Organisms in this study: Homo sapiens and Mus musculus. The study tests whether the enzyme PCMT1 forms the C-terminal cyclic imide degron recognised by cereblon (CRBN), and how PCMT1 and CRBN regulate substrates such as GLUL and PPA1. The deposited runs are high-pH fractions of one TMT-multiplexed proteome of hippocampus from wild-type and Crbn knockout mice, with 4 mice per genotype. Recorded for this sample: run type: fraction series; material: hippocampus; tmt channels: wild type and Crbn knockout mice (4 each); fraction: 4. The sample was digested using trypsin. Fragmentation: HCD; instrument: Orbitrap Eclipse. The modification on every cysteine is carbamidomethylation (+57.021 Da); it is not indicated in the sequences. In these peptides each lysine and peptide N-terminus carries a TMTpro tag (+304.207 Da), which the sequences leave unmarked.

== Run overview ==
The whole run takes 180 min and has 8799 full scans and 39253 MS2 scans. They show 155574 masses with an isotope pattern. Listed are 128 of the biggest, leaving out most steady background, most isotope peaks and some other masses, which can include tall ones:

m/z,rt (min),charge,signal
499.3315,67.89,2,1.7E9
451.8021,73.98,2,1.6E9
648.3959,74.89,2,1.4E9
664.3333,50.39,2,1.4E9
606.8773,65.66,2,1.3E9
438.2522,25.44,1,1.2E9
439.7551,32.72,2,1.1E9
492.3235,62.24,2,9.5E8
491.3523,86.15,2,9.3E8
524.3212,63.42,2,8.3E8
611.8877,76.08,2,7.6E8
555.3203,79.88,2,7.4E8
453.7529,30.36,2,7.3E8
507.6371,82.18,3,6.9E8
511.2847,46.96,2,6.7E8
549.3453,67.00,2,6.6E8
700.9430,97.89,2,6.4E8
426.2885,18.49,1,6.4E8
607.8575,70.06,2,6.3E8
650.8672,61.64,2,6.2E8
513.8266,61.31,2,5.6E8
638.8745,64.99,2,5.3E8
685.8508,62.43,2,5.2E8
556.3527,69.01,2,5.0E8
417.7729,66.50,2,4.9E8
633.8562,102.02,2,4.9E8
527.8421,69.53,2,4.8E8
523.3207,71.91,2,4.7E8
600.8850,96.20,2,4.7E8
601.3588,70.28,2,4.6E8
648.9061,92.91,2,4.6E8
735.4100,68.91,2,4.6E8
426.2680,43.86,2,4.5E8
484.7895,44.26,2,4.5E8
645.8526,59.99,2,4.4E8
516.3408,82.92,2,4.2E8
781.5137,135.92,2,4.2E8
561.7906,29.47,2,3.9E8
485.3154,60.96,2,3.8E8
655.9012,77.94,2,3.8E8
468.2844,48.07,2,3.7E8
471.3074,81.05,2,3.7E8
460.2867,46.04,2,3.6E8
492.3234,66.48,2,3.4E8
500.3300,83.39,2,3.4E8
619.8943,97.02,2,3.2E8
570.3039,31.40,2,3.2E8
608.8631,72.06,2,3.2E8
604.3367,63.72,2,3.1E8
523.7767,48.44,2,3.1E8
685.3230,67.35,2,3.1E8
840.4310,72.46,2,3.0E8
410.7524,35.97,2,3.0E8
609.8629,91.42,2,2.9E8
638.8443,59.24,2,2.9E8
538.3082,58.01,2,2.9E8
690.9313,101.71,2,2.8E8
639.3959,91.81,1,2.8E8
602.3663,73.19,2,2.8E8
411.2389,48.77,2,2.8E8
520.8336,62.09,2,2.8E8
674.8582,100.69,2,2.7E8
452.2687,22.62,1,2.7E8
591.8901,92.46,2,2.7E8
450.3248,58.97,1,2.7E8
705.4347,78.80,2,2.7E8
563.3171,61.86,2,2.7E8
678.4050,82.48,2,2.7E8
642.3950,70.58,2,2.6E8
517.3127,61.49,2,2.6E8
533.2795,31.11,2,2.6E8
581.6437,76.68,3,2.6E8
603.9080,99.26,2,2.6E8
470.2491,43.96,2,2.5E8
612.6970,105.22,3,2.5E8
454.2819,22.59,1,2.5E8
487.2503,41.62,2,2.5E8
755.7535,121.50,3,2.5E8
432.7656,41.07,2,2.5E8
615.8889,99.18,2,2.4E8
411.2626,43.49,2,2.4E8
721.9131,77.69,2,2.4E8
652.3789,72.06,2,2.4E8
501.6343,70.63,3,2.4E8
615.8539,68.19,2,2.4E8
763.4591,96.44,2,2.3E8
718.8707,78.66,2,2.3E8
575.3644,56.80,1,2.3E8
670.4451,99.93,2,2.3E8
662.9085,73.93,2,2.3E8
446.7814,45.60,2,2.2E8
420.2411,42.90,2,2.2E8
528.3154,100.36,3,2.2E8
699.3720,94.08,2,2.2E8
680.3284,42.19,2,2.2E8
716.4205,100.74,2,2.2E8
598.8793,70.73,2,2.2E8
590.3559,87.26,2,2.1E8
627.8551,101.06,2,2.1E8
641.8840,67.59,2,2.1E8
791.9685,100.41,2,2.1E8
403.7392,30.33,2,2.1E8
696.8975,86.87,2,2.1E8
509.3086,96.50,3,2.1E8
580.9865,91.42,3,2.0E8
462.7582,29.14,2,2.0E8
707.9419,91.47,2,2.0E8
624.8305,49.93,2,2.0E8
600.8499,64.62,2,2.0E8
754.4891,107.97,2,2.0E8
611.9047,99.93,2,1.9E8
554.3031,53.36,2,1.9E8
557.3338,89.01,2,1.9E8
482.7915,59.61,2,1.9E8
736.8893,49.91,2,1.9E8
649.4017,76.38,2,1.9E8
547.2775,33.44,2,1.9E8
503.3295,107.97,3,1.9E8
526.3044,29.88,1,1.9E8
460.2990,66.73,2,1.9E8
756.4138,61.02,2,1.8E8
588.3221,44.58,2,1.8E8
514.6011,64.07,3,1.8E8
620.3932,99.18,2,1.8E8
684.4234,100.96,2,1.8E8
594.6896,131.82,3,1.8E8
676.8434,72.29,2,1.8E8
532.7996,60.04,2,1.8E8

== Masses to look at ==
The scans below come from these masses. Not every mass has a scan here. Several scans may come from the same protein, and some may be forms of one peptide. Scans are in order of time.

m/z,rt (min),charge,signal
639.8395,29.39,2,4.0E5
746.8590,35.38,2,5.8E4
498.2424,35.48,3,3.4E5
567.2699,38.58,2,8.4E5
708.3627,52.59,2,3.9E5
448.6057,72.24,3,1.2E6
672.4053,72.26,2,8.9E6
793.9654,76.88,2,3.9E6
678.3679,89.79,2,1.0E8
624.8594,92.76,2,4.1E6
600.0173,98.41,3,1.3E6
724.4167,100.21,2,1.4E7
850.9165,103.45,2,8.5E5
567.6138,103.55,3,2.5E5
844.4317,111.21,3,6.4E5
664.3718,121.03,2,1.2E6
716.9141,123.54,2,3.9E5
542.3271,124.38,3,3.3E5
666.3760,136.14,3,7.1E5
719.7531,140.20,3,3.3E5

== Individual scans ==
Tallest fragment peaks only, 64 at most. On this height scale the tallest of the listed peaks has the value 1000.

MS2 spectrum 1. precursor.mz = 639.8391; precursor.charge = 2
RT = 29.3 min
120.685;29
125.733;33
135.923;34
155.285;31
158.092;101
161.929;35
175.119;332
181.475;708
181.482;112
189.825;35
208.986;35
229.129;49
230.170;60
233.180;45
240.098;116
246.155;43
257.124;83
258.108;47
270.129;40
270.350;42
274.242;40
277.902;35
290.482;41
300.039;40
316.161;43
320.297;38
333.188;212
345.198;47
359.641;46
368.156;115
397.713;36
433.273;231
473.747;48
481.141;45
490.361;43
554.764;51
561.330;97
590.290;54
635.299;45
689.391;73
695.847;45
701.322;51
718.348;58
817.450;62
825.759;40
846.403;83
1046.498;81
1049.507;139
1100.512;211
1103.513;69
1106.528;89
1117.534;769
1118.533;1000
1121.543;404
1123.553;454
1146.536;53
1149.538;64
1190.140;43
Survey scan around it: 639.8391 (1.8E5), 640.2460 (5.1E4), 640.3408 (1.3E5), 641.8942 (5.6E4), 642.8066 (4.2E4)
Best hit: QQQQESAR
P(correct): 0.99
Runners-up: none found
Peak identities:
ion	m/z
y1-NH3	158.09
y1	175.12
y2-NH3	229.13
y2	246.16
y3-NH3	316.16
y3	333.19
b1	433.27
b2	561.33
y5	590.29
b3	689.39
y6-NH3	701.32
y6	718.35
b4	817.45
y7	846.40

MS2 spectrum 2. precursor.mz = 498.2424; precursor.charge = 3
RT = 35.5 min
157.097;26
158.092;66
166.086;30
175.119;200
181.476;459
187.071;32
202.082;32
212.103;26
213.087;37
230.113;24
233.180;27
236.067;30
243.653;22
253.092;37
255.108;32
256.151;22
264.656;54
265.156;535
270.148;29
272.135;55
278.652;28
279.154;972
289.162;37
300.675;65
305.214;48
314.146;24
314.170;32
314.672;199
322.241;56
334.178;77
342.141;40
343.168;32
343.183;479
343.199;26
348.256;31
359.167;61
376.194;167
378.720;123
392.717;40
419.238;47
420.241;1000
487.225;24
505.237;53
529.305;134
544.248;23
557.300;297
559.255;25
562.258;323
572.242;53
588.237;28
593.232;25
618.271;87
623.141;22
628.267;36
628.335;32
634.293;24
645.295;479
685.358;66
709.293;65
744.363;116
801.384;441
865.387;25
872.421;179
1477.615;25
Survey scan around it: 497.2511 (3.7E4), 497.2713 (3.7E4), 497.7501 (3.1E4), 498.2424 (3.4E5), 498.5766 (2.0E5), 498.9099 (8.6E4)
Best hit: DHAGVM[+15.9949]GESNR
P(correct): 0.99
Runners-up: none found
Peak identities:
ion	m/z
internal GV	157.10
y1-NH3	158.09
y1	175.12
internal GE	187.07
internal SN	202.08
b2-H2O(2+)	270.15
y2-NH3	272.14
b2(2+)	279.15
y2	289.16
cleaved tag	305.21
b3(2+)	314.67
b4-H2O(2+)	334.18
b4(2+)	343.18
y3-NH3	359.17
y3	376.19
b5(2+)	392.72
b1	420.24
y4-H2O	487.23
y4	505.24
a2	529.31
y5-H2O	544.25
b2	557.30
y5	562.26
b3	628.34
y6-CH4SO	645.30
b4	685.36
y6	709.29
y7-CH4SO	744.36
y8-CH4SO	801.38
y8	865.39
y9-CH4SO	872.42

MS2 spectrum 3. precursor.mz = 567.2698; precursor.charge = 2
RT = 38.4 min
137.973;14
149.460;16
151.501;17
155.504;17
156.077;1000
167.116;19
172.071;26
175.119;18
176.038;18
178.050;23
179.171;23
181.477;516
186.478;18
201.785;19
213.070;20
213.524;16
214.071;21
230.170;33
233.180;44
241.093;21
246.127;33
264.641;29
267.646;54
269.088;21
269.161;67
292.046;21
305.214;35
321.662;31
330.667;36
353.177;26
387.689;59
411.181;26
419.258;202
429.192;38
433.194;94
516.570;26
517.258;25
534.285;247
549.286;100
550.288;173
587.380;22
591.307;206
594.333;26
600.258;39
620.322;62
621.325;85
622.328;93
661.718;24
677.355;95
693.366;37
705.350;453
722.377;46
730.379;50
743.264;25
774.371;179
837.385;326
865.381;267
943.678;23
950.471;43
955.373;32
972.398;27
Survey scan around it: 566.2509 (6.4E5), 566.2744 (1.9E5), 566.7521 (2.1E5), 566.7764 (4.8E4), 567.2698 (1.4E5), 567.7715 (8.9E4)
Best hit: NDGNCIH
P(correct): 0.99
Runners-up: none found
Peak identities:
ion	m/z
y1	156.08
internal GN	172.07
y2	269.16
cleaved tag	305.21
y3-H2O	411.18
b1	419.26
y3	429.19
b2-NH3	517.26
b2	534.29
b3	591.31
y5	600.26
a4	677.36
b4	705.35
a5	837.39
b5	865.38

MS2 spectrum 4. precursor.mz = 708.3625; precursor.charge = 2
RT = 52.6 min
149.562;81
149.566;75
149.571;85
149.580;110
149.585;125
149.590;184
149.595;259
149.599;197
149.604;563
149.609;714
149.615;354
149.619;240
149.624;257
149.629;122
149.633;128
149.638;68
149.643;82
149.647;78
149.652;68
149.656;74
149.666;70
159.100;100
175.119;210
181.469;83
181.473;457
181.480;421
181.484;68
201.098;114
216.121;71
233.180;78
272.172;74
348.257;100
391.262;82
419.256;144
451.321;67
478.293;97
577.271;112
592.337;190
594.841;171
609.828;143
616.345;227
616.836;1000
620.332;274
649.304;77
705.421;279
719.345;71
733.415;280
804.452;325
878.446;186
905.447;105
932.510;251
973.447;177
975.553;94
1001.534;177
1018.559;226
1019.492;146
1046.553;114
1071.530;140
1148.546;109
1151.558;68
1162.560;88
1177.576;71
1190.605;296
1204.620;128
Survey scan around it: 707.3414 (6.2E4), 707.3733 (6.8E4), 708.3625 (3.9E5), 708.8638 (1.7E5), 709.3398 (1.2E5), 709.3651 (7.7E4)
Best hit: no peptide assigned

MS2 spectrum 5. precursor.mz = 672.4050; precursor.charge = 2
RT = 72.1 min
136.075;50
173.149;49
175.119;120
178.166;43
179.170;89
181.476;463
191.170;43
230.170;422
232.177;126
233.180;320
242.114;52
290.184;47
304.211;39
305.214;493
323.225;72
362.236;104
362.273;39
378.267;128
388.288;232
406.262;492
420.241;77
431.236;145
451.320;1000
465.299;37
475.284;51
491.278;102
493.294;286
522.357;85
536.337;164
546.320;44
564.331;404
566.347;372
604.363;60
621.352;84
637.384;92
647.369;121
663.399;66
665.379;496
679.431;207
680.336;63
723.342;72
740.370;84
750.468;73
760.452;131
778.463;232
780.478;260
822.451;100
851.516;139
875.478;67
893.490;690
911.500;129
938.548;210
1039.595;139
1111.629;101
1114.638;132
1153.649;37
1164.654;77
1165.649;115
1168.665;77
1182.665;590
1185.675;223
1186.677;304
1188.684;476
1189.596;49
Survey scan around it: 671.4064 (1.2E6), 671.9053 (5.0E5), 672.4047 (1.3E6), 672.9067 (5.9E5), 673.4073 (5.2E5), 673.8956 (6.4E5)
Best hit: TSATLDK
P(correct): 0.99
Runners-up: none found
Peak identities:
ion	m/z
cleaved tag	305.21
a1	378.27
b1	406.26
y1	451.32
a2	465.30
b2-H2O	475.28
b2	493.29
a3	536.34
b3-H2O	546.32
b3	564.33
y2	566.35
a4	637.38
b4-H2O	647.37
precursor-H2O(2+)	663.40
b4	665.38
y3	679.43
a5	750.47
b5-H2O	760.45
b5	778.46
y4	780.48
y5	851.52
b6-H2O	875.48
b6	893.49
y6	938.55

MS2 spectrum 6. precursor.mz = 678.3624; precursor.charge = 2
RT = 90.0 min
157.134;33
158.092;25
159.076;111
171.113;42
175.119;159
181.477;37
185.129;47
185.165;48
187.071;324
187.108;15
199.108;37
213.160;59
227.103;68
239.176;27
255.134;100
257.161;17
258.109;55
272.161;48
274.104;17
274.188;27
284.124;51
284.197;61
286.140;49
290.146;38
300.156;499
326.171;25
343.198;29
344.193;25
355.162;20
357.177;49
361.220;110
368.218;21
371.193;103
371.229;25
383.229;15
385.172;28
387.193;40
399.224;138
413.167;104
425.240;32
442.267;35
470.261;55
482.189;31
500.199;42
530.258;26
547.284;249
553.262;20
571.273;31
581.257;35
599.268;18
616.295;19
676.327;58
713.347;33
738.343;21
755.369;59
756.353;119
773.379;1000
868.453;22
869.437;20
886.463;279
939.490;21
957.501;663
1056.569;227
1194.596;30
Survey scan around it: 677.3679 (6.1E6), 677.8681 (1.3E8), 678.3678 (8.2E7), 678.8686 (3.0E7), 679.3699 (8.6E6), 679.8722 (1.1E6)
Best hit: no peptide assigned

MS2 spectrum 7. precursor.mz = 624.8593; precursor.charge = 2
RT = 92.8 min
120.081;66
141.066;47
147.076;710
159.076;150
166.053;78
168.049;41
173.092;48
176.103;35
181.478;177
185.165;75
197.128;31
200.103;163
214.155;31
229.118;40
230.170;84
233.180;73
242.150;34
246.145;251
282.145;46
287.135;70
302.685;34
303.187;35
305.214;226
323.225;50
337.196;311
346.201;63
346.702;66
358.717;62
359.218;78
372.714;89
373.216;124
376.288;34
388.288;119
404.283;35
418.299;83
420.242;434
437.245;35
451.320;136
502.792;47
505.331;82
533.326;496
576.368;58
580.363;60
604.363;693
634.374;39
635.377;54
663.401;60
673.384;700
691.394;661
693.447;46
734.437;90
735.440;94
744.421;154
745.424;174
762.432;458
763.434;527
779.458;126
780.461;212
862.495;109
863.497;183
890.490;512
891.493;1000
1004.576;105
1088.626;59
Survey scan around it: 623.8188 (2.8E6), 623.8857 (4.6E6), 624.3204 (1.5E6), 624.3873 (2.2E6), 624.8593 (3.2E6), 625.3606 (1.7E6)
Best hit: DLASAQLVQ
P(correct): 0.99
Runners-up: none found
Peak identities:
ion	m/z
internal AS-H2O	141.07
y1	147.08
internal AS	159.08
internal AQ	200.10
internal QL-CO	214.16
y2-NH3	229.12
internal QL	242.15
y2	246.15
internal SAQ	287.14
cleaved tag	305.21
b1	420.24
a2	505.33
b2	533.33
a3	576.37
b3	604.36
a4	663.40
b4-H2O	673.38
b4	691.39
a5	734.44
b5-H2O	744.42
b5	762.43
a6	862.50
b6	890.49

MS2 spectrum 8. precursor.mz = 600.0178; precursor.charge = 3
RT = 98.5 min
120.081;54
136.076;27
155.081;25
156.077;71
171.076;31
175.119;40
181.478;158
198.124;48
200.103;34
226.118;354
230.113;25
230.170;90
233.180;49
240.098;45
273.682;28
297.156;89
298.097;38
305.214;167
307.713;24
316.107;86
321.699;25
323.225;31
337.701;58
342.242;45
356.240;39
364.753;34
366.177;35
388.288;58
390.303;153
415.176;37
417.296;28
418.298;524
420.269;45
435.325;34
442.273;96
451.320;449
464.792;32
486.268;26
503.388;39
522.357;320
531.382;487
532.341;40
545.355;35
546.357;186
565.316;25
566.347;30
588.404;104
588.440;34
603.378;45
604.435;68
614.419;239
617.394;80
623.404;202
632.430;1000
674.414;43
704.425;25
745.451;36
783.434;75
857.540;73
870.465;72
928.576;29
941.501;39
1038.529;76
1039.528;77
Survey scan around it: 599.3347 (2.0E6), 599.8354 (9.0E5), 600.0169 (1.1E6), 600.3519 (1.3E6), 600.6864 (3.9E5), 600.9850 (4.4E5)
Best hit: LLTPQASCTAK
P(correct): 0.99
Runners-up: none found
Peak identities:
ion	m/z
internal PQ-CO	198.12
internal QA	200.10
internal PQ	226.12
internal PQA	297.16
cleaved tag	305.21
a1	390.30
b1	418.30
y1	451.32
a2	503.39
y2	522.36
b2	531.38
a3	604.44
b3-H2O	614.42
y3	623.40
b3	632.43
y4	783.43
b5	857.54
y5	870.47
b6	928.58
y6	941.50

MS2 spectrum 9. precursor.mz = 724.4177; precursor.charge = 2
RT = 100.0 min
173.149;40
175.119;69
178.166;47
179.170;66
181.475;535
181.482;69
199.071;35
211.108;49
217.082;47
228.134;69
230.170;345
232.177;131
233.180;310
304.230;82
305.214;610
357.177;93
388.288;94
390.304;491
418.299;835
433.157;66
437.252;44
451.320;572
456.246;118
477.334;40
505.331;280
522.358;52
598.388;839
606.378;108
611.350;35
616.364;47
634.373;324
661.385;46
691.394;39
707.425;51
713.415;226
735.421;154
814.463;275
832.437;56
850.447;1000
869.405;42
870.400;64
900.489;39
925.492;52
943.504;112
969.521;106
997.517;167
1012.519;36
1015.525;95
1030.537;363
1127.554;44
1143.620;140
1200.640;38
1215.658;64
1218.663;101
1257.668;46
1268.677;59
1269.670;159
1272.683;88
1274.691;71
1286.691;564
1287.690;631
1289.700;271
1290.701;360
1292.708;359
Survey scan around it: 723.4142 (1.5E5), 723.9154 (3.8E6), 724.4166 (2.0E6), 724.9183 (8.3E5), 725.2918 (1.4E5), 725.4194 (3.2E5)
Best hit: LSETDFK
P(correct): 0.99
Runners-up: none found
Peak identities:
ion	m/z
internal SE-H2O	199.07
internal SE	217.08
cleaved tag	305.21
a1	390.30
b1	418.30
internal SETD	433.16
y1	451.32
a2	477.33
b2	505.33
y2	598.39
a3	606.38
b3-H2O	616.36
b3	634.37
a4	707.43
y3	713.42
b4	735.42
y4	814.46
b5-H2O	832.44
b5	850.45
y5-H2O	925.49
y5	943.50
a6	969.52
b6	997.52
y6-H2O	1012.52
y6	1030.54

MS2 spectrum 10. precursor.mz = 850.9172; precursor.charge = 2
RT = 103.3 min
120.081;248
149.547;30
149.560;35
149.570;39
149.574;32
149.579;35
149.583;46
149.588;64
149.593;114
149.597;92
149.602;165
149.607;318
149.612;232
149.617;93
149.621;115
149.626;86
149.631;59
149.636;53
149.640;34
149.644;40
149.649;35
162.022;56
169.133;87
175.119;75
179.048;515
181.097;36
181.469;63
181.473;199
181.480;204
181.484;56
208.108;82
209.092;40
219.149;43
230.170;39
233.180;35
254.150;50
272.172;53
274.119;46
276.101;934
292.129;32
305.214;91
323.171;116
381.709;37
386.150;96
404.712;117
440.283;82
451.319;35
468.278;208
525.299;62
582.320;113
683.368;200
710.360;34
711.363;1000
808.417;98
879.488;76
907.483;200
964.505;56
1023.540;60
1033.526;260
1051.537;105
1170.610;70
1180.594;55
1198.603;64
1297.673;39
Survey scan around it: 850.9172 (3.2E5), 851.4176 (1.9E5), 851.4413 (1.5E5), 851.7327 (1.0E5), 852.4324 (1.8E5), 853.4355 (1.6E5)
Best hit: YGGEPVGSFVQPC
P(correct): 0.99
Runners-up: none found
Peak identities:
ion	m/z
immonium F	120.08
y1	179.05
internal PVG	254.15
internal GSF-H2O	274.12
y2	276.10
internal GSF	292.13
cleaved tag	305.21
y3-H2O	386.15
a1	440.28
b1	468.28
b2	525.30
b3	582.32
a4	683.37
b4	711.36
b5	808.42
a6	879.49
b6	907.48
b7	964.51
a8	1023.54
b8-H2O	1033.53
b8	1051.54
a9	1170.61
b9-H2O	1180.59
b9	1198.60
b10	1297.67

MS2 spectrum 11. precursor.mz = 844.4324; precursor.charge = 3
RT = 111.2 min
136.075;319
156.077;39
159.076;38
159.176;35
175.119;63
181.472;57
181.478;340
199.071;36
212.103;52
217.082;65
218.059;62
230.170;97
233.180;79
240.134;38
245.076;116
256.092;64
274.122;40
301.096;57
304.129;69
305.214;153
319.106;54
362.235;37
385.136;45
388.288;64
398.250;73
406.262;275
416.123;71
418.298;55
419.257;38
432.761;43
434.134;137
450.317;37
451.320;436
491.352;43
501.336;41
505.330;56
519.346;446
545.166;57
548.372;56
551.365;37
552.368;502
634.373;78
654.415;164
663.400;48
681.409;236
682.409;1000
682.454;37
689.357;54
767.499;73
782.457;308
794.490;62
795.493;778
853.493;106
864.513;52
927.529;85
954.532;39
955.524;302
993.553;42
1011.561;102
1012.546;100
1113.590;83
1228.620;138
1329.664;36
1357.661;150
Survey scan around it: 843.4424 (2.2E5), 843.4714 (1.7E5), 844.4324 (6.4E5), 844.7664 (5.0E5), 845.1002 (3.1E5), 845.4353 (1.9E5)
Best hit: TLYLCGTDEYGTATETK
P(correct): 0.99
Runners-up: none found
Peak identities:
ion	m/z
immonium Y	136.08
internal GT	159.08
internal TD-H2O	199.07
internal TD	217.08
internal CG	218.06
internal DE	245.08
internal LC	274.12
internal CGT-H2O	301.10
cleaved tag	305.21
internal CGT	319.11
b1	406.26
internal CGTD	434.13
y1	451.32
a2	491.35
b2-H2O	501.34
b2	519.35
y2	552.37
a3	654.42
y3-H2O	663.40
y3	681.41
b3	682.41
a4	767.50
y4	782.46
b4	795.49
y5	853.49
a5	927.53
b5	955.52
y7-H2O	993.55
y7	1011.56
b6	1012.55
b7	1113.59
b8	1228.62
a9	1329.66
b9	1357.66

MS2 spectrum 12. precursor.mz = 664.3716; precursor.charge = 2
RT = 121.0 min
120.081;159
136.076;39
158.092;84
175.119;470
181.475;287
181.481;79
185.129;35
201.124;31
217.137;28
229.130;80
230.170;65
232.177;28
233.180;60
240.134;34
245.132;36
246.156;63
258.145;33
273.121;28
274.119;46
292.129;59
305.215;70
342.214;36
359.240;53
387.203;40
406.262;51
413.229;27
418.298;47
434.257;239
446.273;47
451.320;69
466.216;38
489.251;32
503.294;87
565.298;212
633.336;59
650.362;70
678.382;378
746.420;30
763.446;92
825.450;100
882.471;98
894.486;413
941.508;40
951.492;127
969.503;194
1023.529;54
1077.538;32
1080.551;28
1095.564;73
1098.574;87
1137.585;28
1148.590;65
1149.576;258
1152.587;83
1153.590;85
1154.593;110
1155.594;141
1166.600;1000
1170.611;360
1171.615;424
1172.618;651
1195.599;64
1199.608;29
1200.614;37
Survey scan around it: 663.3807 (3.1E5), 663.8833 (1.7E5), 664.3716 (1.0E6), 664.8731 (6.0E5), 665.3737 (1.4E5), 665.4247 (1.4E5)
Best hit: EMLFGSLAR
P(correct): 0.99
Runners-up: none found
Peak identities:
ion	m/z
immonium F	120.08
y1-NH3	158.09
y1	175.12
y2-NH3	229.13
internal GSL-H2O	240.13
y2	246.16
internal GSL	258.15
internal FGS-H2O	274.12
internal FGS	292.13
cleaved tag	305.22
y3-NH3	342.21
y3	359.24
a1	406.26
b1	434.26
y4	446.27
y5	503.29
b2	565.30
y6-NH3	633.34
y6	650.36
b3	678.38
y7-NH3	746.42
y7	763.45
b4	825.45
b5	882.47
y8	894.49
a6	941.51
b6-H2O	951.49
b6	969.50

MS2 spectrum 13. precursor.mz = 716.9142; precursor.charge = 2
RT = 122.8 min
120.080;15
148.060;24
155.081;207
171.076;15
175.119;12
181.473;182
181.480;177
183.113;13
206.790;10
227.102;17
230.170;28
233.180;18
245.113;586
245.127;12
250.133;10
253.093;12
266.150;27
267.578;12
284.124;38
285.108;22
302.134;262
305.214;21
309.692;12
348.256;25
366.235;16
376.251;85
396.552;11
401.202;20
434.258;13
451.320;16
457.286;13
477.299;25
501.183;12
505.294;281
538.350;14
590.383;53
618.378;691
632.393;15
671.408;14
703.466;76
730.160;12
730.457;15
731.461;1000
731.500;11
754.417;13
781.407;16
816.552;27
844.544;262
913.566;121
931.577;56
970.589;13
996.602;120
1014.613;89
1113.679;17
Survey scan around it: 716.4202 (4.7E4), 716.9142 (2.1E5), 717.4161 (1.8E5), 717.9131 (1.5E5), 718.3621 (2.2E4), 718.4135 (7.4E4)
Best hit: AELLISTVGPE
P(correct): 0.99
Runners-up: none found
Peak identities:
ion	m/z
y1	148.06
internal GP	155.08
y2-H2O	227.10
y2	245.11
y3-H2O	284.12
y3	302.13
cleaved tag	305.21
a1	348.26
b1	376.25
y4	401.20
a2	477.30
b2	505.29
a3	590.38
b3	618.38
a4	703.47
b4	731.46
a5	816.55
b5	844.54
b6-H2O	913.57
b6	931.58
b7-H2O	1014.61
b8-H2O	1113.68

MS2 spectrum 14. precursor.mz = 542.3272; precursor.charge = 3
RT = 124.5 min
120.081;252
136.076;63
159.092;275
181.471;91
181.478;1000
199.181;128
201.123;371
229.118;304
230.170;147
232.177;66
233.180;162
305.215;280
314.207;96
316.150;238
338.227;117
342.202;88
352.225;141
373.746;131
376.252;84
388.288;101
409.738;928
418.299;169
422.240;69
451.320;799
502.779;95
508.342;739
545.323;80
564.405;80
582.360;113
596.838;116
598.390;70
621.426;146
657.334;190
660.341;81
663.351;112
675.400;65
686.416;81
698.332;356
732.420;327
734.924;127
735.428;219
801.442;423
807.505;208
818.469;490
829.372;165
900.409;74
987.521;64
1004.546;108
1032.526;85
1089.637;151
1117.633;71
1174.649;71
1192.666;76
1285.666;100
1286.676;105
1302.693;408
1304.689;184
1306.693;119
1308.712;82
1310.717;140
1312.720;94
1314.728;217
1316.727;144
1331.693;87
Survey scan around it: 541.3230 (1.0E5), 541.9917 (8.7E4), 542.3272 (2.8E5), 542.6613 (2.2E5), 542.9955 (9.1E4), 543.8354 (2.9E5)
Best hit: RLEDWLGK
P(correct): 0.99
Runners-up: none found
Peak identities:
ion	m/z
immonium W	159.09
cleaved tag	305.22
b3(2+)	352.23
b4(2+)	409.74
y1	451.32
b5(2+)	502.78
y2	508.34
y3	621.43
b3-NH3	686.42
b4-NH3	801.44
y4	807.51
b4	818.47
b5-NH3	987.52
b5	1004.55
a6	1089.64
b6	1117.63
b7	1174.65

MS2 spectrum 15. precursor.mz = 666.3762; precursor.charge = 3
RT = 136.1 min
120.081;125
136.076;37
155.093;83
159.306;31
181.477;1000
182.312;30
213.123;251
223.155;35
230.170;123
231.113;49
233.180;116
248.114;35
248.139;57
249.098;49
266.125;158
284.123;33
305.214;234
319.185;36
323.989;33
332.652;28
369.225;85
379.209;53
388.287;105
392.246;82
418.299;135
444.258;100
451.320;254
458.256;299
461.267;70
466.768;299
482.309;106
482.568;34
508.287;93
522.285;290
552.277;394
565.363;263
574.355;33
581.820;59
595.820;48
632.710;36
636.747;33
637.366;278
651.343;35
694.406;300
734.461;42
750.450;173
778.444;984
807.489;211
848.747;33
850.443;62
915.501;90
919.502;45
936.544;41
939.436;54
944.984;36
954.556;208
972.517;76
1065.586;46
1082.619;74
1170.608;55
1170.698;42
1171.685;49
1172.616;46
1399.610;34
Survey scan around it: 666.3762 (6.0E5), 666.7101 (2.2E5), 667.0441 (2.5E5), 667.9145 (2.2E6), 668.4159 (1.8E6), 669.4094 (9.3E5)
Best hit: SCLLHQFIENK
P(correct): 0.99
Runners-up: none found
Peak identities:
ion	m/z
immonium F	120.08
internal HQ	266.13
cleaved tag	305.21
internal LHQ	379.21
b1	392.25
y1	451.32
b5(2+)	458.26
b6(2+)	522.29
b2	552.28
y2	565.36
b7(2+)	595.82
a3	637.37
y3	694.41
a4	750.45
b4	778.44
y4	807.49
b5	915.50
y5-H2O	936.54
y5	954.56
y6-NH3	1065.59
y6	1082.62
b7-H2O	1172.62

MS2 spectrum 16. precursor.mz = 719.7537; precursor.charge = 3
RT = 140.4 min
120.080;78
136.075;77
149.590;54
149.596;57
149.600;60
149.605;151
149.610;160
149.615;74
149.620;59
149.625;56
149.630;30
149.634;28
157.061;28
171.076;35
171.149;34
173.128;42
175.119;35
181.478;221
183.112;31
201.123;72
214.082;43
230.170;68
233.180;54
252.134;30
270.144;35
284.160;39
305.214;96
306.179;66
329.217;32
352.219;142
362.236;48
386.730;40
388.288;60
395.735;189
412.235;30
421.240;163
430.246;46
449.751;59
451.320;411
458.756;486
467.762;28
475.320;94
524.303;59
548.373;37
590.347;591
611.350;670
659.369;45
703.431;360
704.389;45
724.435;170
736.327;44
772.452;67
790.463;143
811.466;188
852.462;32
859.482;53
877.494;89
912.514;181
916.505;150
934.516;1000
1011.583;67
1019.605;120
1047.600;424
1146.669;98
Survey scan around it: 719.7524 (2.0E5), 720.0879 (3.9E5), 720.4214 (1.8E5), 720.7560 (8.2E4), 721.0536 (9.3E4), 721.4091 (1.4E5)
Best hit: GLDLSSGLVVTSLCK
P(correct): 0.99
Runners-up: none found
Peak identities:
ion	m/z
internal LS-CO	173.13
internal LS-H2O	183.11
internal LS	201.12
cleaved tag	305.21
y2(2+)	306.18
b1	362.24
y1	451.32
b2	475.32
b3	590.35
y2	611.35
b4	703.43
y3	724.44
b5-H2O	772.45
b5	790.46
y4	811.47
b6-H2O	859.48
b6	877.49
y5	912.51
b7-H2O	916.51
b7	934.52
y6	1011.58
a8	1019.61
b8	1047.60
b9	1146.67

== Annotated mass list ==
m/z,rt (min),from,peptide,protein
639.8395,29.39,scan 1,QQQQESAR,Wtap
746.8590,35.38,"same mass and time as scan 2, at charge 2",DHAGVM[+15.9949]GESNR,Rap1gds1
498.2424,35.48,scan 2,DHAGVM[+15.9949]GESNR,Rap1gds1
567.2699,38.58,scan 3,NDGNCIH,Rap1gds1
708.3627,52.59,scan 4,no label,-
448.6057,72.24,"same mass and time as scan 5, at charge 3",TSATLDK,Dlgap4
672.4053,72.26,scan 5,TSATLDK,Dlgap4
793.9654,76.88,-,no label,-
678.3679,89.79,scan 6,no label,-
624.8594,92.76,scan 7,DLASAQLVQ,Rap1gds1
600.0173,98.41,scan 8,LLTPQASCTAK,Rap1gds1
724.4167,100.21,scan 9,LSETDFK,Wtap
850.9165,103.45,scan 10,YGGEPVGSFVQPC,Agl
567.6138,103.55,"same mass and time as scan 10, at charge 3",YGGEPVGSFVQPC,Agl
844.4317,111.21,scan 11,TLYLCGTDEYGTATETK,Mars1
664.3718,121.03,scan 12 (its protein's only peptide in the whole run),EMLFGSLAR,Nrdc (rests on one peptide)
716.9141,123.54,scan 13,AELLISTVGPE,Mars1
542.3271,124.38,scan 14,RLEDWLGK,Mars1
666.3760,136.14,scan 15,SCLLHQFIENK,Rab4b
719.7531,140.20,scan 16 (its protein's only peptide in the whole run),GLDLSSGLVVTSLCK,Arl2bp (rests on one peptide)

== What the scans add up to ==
- Scans 1 and 9: 2 peptides of Pre-mRNA-splicing regulator WTAP (Wtap, Q9ER69). These scans cover residues 13-19 and 64-71 of its 396 residues.
- Scans 2, 3, 7 and 8: 4 peptides of Rap1 GTPase-GDP dissociation stimulator 1 (Rap1gds1, E9Q912). These scans cover residues 57-67, 346-352, 458-468 and 528-536 of its 607 residues.
- Scans 11, 13 and 14: 3 peptides of Methionine--tRNA ligase, cytoplasmic (Mars1, Q68FL6). These scans cover residues 26-36, 307-323 and 462-469 of its 902 residues.